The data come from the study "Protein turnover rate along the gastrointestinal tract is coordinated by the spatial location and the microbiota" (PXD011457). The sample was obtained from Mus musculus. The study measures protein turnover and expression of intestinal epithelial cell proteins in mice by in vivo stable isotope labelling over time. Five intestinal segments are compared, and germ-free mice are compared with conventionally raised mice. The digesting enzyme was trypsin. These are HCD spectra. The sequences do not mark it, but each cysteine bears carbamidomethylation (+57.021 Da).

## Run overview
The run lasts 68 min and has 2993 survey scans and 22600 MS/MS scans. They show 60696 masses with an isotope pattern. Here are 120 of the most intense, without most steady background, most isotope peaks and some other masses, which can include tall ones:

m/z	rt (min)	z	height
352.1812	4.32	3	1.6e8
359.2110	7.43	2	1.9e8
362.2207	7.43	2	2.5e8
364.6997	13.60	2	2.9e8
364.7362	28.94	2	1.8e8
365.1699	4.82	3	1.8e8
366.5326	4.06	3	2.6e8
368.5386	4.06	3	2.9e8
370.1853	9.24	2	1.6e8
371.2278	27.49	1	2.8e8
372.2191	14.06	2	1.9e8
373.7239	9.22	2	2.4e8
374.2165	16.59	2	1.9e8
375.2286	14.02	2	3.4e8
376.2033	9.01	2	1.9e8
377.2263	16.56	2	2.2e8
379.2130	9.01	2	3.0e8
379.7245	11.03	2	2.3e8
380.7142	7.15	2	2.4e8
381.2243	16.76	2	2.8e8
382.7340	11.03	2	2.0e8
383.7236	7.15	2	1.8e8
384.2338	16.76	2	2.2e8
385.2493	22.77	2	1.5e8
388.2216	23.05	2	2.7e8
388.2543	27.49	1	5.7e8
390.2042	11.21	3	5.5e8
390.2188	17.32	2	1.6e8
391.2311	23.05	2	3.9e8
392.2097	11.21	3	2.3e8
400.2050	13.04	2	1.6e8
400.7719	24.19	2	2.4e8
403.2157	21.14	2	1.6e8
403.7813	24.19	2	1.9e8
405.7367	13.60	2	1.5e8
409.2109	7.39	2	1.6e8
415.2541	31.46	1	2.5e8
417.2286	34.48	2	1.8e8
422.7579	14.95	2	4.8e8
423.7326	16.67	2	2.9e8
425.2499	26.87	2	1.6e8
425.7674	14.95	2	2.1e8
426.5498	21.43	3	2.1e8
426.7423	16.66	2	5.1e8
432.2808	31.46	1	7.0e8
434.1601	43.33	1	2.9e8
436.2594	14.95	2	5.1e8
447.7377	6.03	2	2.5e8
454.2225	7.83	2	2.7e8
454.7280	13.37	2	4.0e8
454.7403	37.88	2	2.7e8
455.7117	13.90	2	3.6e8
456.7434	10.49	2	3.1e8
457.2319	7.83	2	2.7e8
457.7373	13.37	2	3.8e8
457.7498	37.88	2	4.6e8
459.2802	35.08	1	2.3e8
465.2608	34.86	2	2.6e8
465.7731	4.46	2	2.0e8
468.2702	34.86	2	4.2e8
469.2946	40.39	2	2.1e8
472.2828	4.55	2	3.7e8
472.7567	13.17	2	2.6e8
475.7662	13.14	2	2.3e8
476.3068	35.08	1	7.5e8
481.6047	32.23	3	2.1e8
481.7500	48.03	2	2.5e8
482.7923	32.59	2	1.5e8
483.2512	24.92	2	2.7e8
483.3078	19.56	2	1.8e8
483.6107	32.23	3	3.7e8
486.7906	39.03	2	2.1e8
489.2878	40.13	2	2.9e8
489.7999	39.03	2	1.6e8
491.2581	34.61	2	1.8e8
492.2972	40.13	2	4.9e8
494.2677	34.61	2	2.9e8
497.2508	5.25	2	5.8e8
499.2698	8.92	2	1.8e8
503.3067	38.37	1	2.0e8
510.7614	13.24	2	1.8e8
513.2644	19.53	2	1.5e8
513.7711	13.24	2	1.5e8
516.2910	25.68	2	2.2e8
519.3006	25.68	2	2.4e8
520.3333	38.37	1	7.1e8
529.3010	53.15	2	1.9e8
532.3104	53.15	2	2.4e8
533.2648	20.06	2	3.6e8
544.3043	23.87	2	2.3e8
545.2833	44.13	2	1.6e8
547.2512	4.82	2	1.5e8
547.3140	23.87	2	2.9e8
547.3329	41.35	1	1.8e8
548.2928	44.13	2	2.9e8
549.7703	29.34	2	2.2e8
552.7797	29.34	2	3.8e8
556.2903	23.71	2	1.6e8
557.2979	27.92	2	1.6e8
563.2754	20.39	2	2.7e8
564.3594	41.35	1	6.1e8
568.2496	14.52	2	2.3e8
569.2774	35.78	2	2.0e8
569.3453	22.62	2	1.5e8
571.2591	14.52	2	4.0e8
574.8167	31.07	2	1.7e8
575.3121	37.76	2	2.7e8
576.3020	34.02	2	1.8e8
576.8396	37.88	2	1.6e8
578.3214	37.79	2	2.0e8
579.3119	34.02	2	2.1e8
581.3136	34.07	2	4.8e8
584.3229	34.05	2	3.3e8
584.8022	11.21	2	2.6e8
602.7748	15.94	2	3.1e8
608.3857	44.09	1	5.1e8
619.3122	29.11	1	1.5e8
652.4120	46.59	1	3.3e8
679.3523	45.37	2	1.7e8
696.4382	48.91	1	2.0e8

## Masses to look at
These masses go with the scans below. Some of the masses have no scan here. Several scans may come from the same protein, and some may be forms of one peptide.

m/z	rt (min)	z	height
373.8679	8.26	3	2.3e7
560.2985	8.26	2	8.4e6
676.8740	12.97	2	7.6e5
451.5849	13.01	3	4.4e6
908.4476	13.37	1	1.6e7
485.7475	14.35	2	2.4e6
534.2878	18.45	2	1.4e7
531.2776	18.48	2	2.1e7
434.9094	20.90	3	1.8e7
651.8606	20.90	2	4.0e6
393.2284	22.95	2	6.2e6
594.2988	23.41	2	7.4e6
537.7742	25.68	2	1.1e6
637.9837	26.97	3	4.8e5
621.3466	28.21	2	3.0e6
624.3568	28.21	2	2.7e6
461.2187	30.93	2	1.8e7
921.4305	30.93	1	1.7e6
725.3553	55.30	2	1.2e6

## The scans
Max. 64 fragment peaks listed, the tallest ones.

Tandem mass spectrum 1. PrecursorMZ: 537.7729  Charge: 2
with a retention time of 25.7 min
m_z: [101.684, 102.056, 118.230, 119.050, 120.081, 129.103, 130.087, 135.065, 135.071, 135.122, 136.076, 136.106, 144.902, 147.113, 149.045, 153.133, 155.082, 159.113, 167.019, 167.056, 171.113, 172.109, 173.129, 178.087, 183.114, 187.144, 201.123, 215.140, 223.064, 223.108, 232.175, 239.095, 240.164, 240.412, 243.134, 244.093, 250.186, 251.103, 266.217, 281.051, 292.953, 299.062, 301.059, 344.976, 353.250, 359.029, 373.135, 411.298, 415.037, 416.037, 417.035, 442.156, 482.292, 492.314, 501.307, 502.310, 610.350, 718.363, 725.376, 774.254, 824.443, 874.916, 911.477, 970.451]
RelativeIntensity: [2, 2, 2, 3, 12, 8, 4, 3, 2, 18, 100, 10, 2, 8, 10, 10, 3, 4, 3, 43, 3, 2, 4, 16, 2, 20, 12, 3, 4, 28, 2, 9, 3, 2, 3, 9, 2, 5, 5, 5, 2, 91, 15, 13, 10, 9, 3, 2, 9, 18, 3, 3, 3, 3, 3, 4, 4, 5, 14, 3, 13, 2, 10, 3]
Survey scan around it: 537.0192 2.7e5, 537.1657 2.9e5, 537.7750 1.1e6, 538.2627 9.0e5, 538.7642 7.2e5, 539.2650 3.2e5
Peaks accounted for: y1+ (153.133); y2+ (266.217); y3+ (353.250); y4+ (482.292); y5+ (610.350); y6+ (725.376); y7+ (824.443); y8+ (911.477); b2+ (251.103); y1-H2O+ (135.122); y1-NH3+ (136.106); a2+ (223.108); DQE internal (373.135); immonium E (102.056); immonium Y (136.076)
Likeliest peptide: YSVDQESLK(+6.02), near certain, 99%

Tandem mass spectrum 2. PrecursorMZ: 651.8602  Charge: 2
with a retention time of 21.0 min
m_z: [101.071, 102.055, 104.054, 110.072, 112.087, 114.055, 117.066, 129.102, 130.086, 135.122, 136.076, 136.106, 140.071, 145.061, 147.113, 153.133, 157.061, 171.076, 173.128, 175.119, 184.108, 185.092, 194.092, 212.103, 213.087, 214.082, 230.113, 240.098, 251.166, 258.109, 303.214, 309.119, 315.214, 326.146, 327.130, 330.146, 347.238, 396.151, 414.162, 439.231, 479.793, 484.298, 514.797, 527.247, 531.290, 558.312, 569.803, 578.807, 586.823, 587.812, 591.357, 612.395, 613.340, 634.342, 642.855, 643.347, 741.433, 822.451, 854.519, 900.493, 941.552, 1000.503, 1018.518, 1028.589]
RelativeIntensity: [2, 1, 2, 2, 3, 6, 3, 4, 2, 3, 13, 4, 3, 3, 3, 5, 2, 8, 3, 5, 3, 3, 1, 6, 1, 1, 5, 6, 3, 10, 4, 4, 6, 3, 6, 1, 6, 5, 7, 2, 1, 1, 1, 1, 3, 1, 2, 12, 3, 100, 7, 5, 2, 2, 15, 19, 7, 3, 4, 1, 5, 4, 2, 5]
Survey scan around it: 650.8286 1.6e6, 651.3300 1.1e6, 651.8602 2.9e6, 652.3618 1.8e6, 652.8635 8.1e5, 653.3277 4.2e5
Peaks accounted for: y1+ (147.113); y2+ (303.214); y8++ (479.793); b1+ (114.055); b2+ (171.076); b3+ (258.109); b10+ (1000.503); b11++ (578.807); y1-H2O+ (129.102); y1-NH3+ (130.086); y5-NH3+ (612.395); y6-NH3+ (741.433); y7-NH3+ (854.519); y8-NH3+ (941.552); y9-NH3+ (1028.589); y9-NH3++ (514.797); y10-NH3++ (558.312); y11-NH3++ (586.823); b3-H2O+ (240.098); b4-H2O+ (327.130); b5-H2O+ (414.162); b6-H2O+ (527.247); b11-H2O++ (569.803); a3+ (230.113); p-H2O++ (642.855); p-NH3++ (643.347); immonium E (102.055); immonium R-NH3 (112.087)
Likeliest peptide: (+42.01)-AGSSSLEAVRRK, near certain, 99%

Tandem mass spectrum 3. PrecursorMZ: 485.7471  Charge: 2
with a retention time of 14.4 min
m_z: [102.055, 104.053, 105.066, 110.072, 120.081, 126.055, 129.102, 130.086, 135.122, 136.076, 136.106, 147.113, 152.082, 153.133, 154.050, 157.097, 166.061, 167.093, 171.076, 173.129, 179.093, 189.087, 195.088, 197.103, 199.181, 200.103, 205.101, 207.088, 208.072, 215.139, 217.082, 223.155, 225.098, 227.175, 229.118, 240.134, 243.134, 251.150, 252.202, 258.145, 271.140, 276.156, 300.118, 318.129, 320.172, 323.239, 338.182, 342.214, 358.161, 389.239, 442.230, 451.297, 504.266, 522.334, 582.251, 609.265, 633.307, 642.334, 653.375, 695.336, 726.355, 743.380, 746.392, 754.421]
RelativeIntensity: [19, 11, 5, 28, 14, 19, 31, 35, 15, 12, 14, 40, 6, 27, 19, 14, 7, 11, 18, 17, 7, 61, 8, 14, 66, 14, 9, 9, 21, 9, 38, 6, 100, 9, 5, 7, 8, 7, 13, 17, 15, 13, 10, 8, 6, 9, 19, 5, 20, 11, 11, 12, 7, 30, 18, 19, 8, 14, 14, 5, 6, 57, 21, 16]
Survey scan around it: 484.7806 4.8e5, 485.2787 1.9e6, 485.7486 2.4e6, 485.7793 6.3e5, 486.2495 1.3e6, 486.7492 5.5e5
Peaks accounted for: y1+ (147.113); y2+ (276.156); y3+ (389.239); y4+ (504.266); y5+ (633.307); y6+ (746.392); y7++ (442.230); b2+ (225.098); b3+ (338.182); b5+ (582.251); b6+ (695.336); y1-H2O+ (129.102); y1-NH3+ (130.086); y2-H2O+ (258.145); b2-H2O+ (207.088); b3-H2O+ (320.172); a2+ (197.103); IED internal (358.161); immonium E (102.055); immonium H (110.072)
Likeliest peptide: SHIEDLEK, near certain, 99%

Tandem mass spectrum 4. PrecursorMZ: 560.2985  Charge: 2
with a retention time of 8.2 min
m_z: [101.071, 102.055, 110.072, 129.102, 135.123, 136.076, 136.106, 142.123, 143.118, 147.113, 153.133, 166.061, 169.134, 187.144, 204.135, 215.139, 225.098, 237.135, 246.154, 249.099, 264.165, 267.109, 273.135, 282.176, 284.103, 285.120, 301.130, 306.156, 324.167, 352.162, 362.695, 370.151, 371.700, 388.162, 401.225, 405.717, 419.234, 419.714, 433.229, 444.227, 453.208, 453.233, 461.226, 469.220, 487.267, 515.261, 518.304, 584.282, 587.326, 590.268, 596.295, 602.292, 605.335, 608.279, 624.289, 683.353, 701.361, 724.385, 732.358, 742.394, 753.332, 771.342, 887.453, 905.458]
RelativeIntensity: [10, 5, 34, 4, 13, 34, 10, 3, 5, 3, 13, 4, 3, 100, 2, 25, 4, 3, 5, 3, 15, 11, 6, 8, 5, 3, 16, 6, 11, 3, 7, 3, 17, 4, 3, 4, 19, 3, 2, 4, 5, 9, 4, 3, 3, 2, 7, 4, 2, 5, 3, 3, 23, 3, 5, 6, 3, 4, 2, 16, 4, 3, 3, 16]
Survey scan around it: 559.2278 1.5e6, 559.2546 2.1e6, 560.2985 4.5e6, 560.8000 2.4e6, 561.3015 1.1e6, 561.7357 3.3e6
Peaks accounted for: y1+ (153.133); y2+ (282.176); y3+ (419.234); y4+ (518.304); y5+ (605.335); y6+ (742.394); y6++ (371.700); y7+ (905.458); y7++ (453.233); b2+ (215.139); b4+ (515.261); b5+ (602.292); b6+ (701.361); b7++ (419.714); y1-H2O+ (135.123); y1-NH3+ (136.106); y2-H2O+ (264.165); y3-H2O+ (401.225); y5-H2O+ (587.326); y6-H2O+ (724.385); y6-H2O++ (362.695); y7-H2O+ (887.453); y7-H2O++ (444.227); b5-H2O+ (584.282); b6-H2O+ (683.353); a2+ (187.144); a4+ (487.267); HS internal (225.098); VH internal (237.135); HE-H2O internal (249.099); HE internal (267.109); YH-CO internal (273.135); YH internal (301.130); HSV-H2O internal (306.156); HSV internal (324.167); YHS-H2O internal (370.151); YHS internal (388.162); SVHE internal (453.208); HSVH internal (461.226); immonium E (102.055); immonium H (110.072); immonium Y (136.076)
Likeliest peptide: TLYHSVHEK(+6.02), near certain, 99%

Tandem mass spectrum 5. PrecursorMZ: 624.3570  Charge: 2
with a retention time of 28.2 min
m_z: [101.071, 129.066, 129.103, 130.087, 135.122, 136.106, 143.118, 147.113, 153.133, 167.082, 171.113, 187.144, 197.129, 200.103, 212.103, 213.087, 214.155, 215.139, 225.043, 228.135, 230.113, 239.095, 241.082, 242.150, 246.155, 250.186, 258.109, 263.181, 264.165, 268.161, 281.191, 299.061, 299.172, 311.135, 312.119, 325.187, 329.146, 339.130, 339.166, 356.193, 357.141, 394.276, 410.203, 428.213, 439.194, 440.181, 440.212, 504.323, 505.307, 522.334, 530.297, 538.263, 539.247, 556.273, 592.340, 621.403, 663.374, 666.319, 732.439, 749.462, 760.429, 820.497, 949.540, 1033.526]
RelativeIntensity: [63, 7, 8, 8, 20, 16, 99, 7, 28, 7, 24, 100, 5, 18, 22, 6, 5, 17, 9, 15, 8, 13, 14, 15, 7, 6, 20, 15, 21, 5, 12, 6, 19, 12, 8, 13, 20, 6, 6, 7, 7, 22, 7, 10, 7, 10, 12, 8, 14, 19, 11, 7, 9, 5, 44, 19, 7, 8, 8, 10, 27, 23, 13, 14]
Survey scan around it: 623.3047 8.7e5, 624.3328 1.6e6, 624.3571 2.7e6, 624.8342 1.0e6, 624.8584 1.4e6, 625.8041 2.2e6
Peaks accounted for: y1+ (153.133); y2+ (281.191); y3+ (394.276); y4+ (522.334); y5+ (621.403); y6+ (749.462); y7+ (820.497); y8+ (949.540); b2+ (171.113); b3+ (299.172); b4+ (428.213); y1-H2O+ (135.122); y1-NH3+ (136.106); y2-H2O+ (263.181); y2-NH3+ (264.165); y4-H2O+ (504.323); y4-NH3+ (505.307); y6-NH3+ (732.439); y9-H2O++ (530.297); b4-H2O+ (410.203); a2+ (143.118); QEA-H2O internal (311.135); QEA internal (329.146); QVQ internal (356.193); immonium Q (101.071)
Likeliest peptide: GIQEAQVQLQK(+6.02), near certain, 99%

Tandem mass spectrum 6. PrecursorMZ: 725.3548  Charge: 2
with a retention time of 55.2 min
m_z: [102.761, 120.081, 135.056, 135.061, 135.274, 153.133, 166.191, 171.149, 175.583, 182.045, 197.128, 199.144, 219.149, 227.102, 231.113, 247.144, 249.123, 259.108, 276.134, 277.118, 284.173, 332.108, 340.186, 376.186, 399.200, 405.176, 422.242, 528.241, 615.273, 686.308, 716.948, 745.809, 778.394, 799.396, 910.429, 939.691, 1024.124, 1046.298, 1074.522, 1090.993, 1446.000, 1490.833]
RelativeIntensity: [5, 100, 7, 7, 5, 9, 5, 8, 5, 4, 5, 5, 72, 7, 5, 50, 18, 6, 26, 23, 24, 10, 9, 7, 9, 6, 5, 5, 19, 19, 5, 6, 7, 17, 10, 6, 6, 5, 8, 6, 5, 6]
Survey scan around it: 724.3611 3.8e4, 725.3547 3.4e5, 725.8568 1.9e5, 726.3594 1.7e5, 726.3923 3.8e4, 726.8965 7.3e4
Peaks accounted for: y1+ (153.133); y2+ (284.173); y3+ (399.200); y4+ (528.241); y5+ (615.273); y6+ (686.308); y7+ (799.396); y9+ (1074.522); b2+ (247.144); b3+ (376.186); y8-NH3+ (910.429); a2+ (219.149); FE-CO internal (249.123); FE-H2O internal (259.108); FQ internal (276.134); FE internal (277.118); SED internal (332.108); EFQ internal (405.176); immonium F (120.081)
Likeliest peptide: VFEFQLASEDMK(+6.02), near certain, 99%

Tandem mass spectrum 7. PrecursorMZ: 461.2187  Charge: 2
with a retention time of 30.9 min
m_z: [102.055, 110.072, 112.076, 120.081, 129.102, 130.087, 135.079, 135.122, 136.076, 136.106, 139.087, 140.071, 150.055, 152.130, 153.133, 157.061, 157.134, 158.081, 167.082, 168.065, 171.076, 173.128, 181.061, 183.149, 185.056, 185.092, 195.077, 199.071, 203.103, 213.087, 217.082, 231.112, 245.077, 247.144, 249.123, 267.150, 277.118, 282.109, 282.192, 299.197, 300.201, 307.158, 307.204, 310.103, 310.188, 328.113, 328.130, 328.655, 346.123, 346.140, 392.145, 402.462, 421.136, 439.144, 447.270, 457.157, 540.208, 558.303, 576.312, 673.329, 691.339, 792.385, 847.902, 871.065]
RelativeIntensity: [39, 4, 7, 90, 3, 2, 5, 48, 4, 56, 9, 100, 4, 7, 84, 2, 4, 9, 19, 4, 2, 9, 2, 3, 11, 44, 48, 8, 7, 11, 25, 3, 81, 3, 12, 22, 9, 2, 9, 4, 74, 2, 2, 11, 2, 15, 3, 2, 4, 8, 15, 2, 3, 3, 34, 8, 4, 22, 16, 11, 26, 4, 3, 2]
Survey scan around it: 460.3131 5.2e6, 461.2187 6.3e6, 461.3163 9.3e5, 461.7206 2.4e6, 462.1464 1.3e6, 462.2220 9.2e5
Peaks accounted for: y1+ (153.133); y2+ (300.201); y3+ (447.270); y4+ (576.312); y5+ (691.339); y6+ (792.385); b3+ (346.123); y1-H2O+ (135.122); y1-NH3+ (136.106); y2-H2O+ (282.192); y4-H2O+ (558.303); y5-H2O+ (673.329); b2-H2O+ (213.087); b3-H2O+ (328.113); b4-H2O+ (457.157); a1+ (102.055); a2+ (203.103); TD-H2O internal (199.071); TD internal (217.082); DE internal (245.077); EF-CO internal (249.123); EF internal (277.118); DEF internal (392.145); immonium F (120.081)
Likeliest peptide: ETDEFFK(+6.02), near certain, 99%

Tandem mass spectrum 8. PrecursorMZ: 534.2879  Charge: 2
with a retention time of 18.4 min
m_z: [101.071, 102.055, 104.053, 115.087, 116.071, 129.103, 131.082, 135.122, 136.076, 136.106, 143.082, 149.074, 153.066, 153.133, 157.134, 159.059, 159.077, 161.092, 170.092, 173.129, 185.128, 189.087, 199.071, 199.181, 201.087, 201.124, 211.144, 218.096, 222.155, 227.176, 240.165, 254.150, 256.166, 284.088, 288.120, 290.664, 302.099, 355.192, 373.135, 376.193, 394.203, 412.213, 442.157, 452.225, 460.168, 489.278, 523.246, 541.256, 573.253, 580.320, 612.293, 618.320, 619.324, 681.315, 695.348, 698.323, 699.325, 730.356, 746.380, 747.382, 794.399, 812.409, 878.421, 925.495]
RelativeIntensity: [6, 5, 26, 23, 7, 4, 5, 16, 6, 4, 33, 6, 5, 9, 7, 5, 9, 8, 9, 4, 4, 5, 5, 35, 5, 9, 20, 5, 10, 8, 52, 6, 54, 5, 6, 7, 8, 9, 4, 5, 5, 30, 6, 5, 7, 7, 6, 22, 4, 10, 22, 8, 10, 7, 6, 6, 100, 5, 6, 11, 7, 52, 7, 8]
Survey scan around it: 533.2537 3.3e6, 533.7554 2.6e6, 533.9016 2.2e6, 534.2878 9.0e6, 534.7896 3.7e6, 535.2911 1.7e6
Peaks accounted for: y1+ (153.133); y2+ (240.165); y3+ (355.192); y4+ (412.213); y5+ (541.256); y6+ (612.293); y7+ (699.325); y8+ (812.409); y9+ (925.495); b2+ (143.082); b3+ (256.166); y1-H2O+ (135.122); y1-NH3+ (136.106); y2-H2O+ (222.155); y4-H2O+ (394.203); y5-H2O+ (523.246); y7-H2O+ (681.315); y8-H2O+ (794.399); a2+ (115.087); SA-CO internal (131.082); AI-CO internal (157.134); SA internal (159.077); IS-CO internal (173.129); AI internal (185.128); II-CO internal (199.181); AE internal (201.087); IS internal (201.124); II internal (227.176); EGD-H2O internal (284.088); SAE internal (288.120); EGD internal (302.099); AEGD internal (373.135); immonium E (102.055)
Likeliest peptide: AAIISAEGDSK(+6.02), near certain, 99%

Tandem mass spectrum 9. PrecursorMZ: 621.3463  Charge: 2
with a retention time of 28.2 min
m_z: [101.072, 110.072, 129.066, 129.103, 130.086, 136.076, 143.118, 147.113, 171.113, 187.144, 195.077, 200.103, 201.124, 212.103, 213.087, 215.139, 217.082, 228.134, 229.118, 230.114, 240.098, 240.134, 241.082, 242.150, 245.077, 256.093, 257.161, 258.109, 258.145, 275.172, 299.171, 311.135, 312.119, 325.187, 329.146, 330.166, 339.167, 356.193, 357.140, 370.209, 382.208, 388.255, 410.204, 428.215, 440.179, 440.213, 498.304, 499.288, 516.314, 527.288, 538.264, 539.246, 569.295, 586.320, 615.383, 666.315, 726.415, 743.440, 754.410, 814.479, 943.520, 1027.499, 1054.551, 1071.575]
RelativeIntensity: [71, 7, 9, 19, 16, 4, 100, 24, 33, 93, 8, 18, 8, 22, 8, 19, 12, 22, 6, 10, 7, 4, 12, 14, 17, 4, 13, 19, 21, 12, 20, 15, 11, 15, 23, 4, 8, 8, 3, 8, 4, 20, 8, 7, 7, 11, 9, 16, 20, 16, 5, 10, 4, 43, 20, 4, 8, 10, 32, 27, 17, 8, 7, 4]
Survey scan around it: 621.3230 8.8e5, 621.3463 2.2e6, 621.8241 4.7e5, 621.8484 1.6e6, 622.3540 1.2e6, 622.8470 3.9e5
Relative to scan 5, this peptide measures about 6.02 Da lighter. Shared peaks include scan 5's b2+, b3+ and b4+. Shifted by that mass: scan 5's y1+ to 147.113, y2+ to 275.172, y3+ to 388.255, y4+ to 516.314, y5+ to 615.383.
Peaks accounted for: y1+ (147.113); y2+ (275.172); y3+ (388.255); y4+ (516.314); y5+ (615.383); y6+ (743.440); y7+ (814.479); y8+ (943.520); y9+ (1071.575); b2+ (171.113); b3+ (299.171); b4+ (428.215); y1-H2O+ (129.103); y1-NH3+ (130.086); y2-H2O+ (257.161); y2-NH3+ (258.145); y4-H2O+ (498.304); y4-NH3+ (499.288); y6-NH3+ (726.415); y9-NH3+ (1054.551); y9-H2O++ (527.288); b4-H2O+ (410.204); a2+ (143.118); QEA-H2O internal (311.135); QEA internal (329.146); QVQ internal (356.193); QLQ internal (370.209); immonium Q (101.072)
Likeliest peptide: GIQEAQVQLQK, near certain, 99%

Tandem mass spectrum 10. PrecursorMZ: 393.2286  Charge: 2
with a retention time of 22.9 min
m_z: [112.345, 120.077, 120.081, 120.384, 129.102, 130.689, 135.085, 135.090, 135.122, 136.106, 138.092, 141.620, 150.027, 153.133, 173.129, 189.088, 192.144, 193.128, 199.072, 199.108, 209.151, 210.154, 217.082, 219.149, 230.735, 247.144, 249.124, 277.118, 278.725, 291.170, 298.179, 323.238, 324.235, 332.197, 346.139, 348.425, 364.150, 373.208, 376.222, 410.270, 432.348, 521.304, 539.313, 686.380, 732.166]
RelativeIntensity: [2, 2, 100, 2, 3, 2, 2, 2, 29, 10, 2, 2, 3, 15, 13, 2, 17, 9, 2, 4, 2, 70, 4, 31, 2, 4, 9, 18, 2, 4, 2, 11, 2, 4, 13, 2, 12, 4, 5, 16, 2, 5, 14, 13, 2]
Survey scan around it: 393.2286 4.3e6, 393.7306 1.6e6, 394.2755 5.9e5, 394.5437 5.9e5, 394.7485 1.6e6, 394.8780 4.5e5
Peaks accounted for: y1+ (153.133); y2+ (210.154); y3+ (323.238); y4+ (410.270); y5+ (539.313); y6+ (686.380); b2+ (247.144); y1-H2O+ (135.122); y1-NH3+ (136.106); y2-H2O+ (192.144); y2-NH3+ (193.128); y5-H2O+ (521.304); a2+ (219.149); ES-CO internal (189.088); ES-H2O internal (199.072); ES internal (217.082); FE-CO internal (249.124); FE internal (277.118); FES-H2O internal (346.139); FES internal (364.150); immonium F (120.081)
Likeliest peptide: VFESIGK(+6.02), near certain, 99%

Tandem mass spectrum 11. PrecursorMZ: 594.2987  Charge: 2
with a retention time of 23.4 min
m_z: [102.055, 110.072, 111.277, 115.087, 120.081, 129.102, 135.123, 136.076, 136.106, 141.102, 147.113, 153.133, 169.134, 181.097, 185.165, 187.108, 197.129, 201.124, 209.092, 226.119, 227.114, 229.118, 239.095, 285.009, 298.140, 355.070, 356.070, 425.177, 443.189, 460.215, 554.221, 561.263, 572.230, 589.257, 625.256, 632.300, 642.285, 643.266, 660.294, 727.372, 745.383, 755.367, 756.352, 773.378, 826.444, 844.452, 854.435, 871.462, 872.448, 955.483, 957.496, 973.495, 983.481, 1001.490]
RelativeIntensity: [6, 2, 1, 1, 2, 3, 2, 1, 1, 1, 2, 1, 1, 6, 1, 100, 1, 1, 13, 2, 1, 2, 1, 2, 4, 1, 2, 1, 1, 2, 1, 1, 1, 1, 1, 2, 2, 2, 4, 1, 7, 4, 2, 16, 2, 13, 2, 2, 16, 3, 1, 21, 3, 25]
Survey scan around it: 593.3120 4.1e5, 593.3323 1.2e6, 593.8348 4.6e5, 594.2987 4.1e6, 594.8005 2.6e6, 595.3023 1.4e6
Peaks accounted for: y2+ (187.108); b4+ (460.215); b5+ (589.257); b6+ (660.294); b7+ (773.378); b8+ (872.448); b9+ (1001.490); y3-H2O+ (298.140); b4-NH3+ (443.189); b5-NH3+ (572.230); b6-H2O+ (642.285); b6-NH3+ (643.266); b7-H2O+ (755.367); b7-NH3+ (756.352); b8-H2O+ (854.435); b9-H2O+ (983.481); a1+ (102.055); a5+ (561.263); a6+ (632.300); a7+ (745.383); a8+ (844.452); a9+ (973.495); VE-CO internal (201.124); VE internal (229.118)
Likeliest peptide: ESSREALVEPA, near certain, 99%

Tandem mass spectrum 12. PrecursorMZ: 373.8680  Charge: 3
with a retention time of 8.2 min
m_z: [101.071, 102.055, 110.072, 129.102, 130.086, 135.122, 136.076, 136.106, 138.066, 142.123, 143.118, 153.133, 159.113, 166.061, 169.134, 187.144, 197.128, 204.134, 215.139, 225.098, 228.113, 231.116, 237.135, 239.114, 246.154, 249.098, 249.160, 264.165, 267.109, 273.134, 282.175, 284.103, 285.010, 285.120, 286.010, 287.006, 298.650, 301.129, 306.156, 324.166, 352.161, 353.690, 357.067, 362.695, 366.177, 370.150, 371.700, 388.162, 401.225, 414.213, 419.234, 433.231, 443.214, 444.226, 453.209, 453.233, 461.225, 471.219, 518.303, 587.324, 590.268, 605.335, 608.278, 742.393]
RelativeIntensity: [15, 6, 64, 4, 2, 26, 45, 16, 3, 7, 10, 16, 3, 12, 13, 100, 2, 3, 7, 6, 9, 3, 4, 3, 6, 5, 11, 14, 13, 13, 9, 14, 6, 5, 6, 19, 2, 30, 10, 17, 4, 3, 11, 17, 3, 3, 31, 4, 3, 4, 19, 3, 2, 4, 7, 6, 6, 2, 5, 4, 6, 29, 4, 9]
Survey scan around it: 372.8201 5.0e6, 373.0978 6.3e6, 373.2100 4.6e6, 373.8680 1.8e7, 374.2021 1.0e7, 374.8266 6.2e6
Same neutral mass as scan 4, at another charge and at about the same time. The peaks in common include scan 4's y1+, y2+, y3+, y4+, y5+, y6+, y6++ and y7++.
Peaks accounted for: y1+ (153.133); y2+ (282.175); y3+ (419.234); y4+ (518.303); y5+ (605.335); y6+ (742.393); y6++ (371.700); y7++ (453.233); b2+ (215.139); y1-H2O+ (135.122); y1-NH3+ (136.106); y2-H2O+ (264.165); y3-H2O+ (401.225); y5-H2O+ (587.324); y6-H2O++ (362.695); y7-H2O++ (444.226); b2-H2O+ (197.128); a2+ (187.144); HS internal (225.098); VH internal (237.135); HE-CO internal (239.114); HE-H2O internal (249.098); HE internal (267.109); YH-CO internal (273.134); YH internal (301.129); HSV-H2O internal (306.156); HSV internal (324.166); VHE internal (366.177); YHS-H2O internal (370.150); YHS internal (388.162); LYH internal (414.213); SVHE internal (453.209); HSVH internal (461.225); immonium E (102.055); immonium H (110.072); immonium Y (136.076)
Likeliest peptide: TLYHSVHEK(+6.02), near certain, 99%

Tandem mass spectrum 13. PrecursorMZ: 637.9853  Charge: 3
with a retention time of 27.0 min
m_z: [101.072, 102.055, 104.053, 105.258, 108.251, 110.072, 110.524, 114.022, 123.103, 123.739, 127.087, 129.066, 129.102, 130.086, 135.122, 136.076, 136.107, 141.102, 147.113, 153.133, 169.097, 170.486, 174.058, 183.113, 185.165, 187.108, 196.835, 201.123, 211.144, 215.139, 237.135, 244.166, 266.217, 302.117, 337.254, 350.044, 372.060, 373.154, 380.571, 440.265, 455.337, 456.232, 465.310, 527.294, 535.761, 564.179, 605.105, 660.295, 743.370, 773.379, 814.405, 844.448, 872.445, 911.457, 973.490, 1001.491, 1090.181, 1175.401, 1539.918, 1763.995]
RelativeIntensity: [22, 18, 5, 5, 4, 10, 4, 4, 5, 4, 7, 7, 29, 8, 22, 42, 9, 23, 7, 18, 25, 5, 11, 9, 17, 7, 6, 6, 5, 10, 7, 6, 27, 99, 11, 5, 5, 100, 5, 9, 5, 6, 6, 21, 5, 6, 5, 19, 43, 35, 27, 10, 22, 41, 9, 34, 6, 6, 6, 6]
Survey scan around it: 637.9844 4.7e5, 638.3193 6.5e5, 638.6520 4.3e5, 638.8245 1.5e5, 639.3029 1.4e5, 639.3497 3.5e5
Relative to scan 11, this peptide measures about 724.35 Da heavier. Recurring here: scan 11's b6+, b7+, b8+, b9+ and y2+.
Peaks accounted for: y2+ (187.108); y4+ (440.265); y5+ (527.294); y7+ (743.370); y8+ (814.405); y9+ (911.457); y9++ (456.232); b6+ (660.295); b7+ (773.379); b8+ (872.445); b9+ (1001.491); y2-H2O+ (169.097); a1+ (102.055); a8+ (844.448); a9+ (973.490)
Likeliest peptide: ESSREALVEPASESPRPA, near certain, 99%

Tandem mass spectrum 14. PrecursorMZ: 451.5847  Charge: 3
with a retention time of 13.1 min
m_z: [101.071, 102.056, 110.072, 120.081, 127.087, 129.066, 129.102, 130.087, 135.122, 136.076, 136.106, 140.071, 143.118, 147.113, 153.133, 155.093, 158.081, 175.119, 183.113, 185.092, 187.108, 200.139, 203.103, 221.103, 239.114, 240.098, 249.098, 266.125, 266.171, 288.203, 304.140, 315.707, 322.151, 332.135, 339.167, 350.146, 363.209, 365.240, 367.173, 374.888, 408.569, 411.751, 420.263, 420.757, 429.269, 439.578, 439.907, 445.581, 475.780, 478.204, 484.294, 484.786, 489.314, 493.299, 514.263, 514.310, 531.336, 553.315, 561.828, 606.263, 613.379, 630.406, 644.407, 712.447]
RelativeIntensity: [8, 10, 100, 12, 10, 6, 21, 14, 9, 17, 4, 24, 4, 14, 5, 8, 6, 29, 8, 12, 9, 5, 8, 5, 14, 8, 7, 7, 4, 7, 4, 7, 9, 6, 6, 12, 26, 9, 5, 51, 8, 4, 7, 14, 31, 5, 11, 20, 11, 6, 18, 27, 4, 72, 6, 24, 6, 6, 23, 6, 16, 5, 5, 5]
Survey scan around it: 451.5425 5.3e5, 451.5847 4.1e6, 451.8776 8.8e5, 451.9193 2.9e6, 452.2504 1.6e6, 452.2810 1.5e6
Peaks accounted for: y1+ (175.119); y2+ (288.203); y4+ (531.336); y4++ (266.171); y5+ (630.406); y5++ (315.707); y6++ (365.240); y7++ (429.269); y8++ (493.299); y9++ (561.828); y9+++ (374.888); y10+++ (408.569); y4-NH3+ (514.310); y5-NH3+ (613.379); y6-NH3+ (712.447); y7-H2O++ (420.263); y7-NH3++ (420.757); y8-H2O++ (484.294); y8-NH3++ (484.786); y9-NH3++ (553.315); b3-H2O+ (350.146); b4-H2O+ (478.204); b4-NH3++ (240.098); b5-H2O+ (606.263); a1+ (102.056); a2+ (203.103); p-H2O+++ (445.581); VS internal (187.108); TH-H2O internal (221.103); TH internal (239.114); HQ internal (266.125); THQ internal (367.173); immonium Q (101.071); immonium H (110.072)
Likeliest peptide: ETHQQVVSRIR, near certain, 99%

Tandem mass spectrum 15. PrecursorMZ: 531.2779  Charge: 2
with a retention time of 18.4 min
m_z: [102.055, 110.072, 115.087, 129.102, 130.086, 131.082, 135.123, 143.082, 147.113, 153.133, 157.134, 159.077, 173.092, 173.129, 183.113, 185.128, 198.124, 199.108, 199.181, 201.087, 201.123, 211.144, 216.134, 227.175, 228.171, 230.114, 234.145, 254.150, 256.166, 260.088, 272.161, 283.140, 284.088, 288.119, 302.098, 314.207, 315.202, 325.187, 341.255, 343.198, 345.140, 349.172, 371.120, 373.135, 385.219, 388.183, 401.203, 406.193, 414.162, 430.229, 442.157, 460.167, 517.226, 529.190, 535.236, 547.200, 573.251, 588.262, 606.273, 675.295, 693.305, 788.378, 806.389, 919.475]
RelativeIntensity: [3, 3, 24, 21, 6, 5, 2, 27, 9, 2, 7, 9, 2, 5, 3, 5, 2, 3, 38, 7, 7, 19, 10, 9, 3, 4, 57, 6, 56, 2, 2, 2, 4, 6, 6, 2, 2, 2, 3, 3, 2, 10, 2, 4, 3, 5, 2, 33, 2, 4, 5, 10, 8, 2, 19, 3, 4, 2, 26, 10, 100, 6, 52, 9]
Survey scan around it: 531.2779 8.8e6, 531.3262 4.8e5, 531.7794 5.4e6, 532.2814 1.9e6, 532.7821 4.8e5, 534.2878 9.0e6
Relative to scan 8, this peptide measures about 6.02 Da lighter. Shared peaks include that scan's b2+ and b3+. Moved by the same mass: that scan's y1+ to 147.113, y2+ to 234.145, y3+ to 349.172, y4+ to 406.193, y5+ to 535.236.
Peaks accounted for: y1+ (147.113); y2+ (234.145); y3+ (349.172); y4+ (406.193); y5+ (535.236); y6+ (606.273); y7+ (693.305); y8+ (806.389); y9+ (919.475); b2+ (143.082); b3+ (256.166); y1-H2O+ (129.102); y1-NH3+ (130.086); y2-H2O+ (216.134); y4-H2O+ (388.183); y5-H2O+ (517.226); y6-H2O+ (588.262); y7-H2O+ (675.295); y8-H2O+ (788.378); a2+ (115.087); a3+ (228.171); SA-CO internal (131.082); AI-CO internal (157.134); SA internal (159.077); AE-CO internal (173.092); IS-CO internal (173.129); IS-H2O internal (183.113); AI internal (185.128); II-CO internal (199.181); AE internal (201.087); IS internal (201.123); II internal (227.175); ISA-H2O internal (254.150); GDS internal (260.088); ISA internal (272.161); EGD-H2O internal (284.088); SAE internal (288.119); EGD internal (302.098); IIS internal (314.207); SAEG internal (345.140); AEGD internal (373.135); ISAE internal (401.203); immonium E (102.055)
Likeliest peptide: AAIISAEGDSK, near certain, 99%

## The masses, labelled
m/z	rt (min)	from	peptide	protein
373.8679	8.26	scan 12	TLYHSVHEK(+6.02)	Ethe1
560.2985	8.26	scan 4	TLYHSVHEK(+6.02)	Ethe1
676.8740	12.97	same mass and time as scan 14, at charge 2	ETHQQVVSRIR	Nherf1
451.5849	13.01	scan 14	ETHQQVVSRIR	Nherf1
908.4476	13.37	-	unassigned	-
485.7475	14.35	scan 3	SHIEDLEK	Pdxdc1
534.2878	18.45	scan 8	AAIISAEGDSK(+6.02)	Phb1
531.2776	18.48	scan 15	AAIISAEGDSK	Phb1
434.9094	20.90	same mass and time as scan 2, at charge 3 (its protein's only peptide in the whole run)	(+42.01)-AGSSSLEAVRRK	Tpm1 (rests on one peptide)
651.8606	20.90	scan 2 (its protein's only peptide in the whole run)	(+42.01)-AGSSSLEAVRRK	Tpm1 (rests on one peptide)
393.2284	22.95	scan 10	VFESIGK(+6.02)	Phb1
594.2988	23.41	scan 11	ESSREALVEPA	Nherf1
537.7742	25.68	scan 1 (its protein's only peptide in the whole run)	YSVDQESLK(+6.02)	Nln (rests on one peptide)
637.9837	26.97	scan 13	ESSREALVEPASESPRPA	Nherf1
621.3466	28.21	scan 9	GIQEAQVQLQK	Pdxdc1
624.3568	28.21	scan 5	GIQEAQVQLQK(+6.02)	Pdxdc1
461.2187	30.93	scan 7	ETDEFFK(+6.02)	Nherf1
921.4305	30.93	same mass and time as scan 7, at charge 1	ETDEFFK(+6.02)	Nherf1
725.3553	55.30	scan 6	VFEFQLASEDMK(+6.02)	Akr1c14

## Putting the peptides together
- Scans 3, 5 and 9: 2 peptides of Pyridoxal-dependent decarboxylase domain-containing protein 1 (Pdxdc1, Q99K01). These scans cover residues 616-626 and 724-731 of its 787 residues.
- Scans 7, 11, 13 and 14: 4 peptides of Na(+)/H(+) exchange regulatory cofactor NHE-RF1 (Nherf1, P70441). These scans cover residues 70-80, 229-235 and 262-279 of its 355 residues.
- Scans 8, 10 and 15: 2 peptides of Prohibitin 1 (Phb1, P67778). These scans cover residues 5-11 and 209-219 of its 272 residues.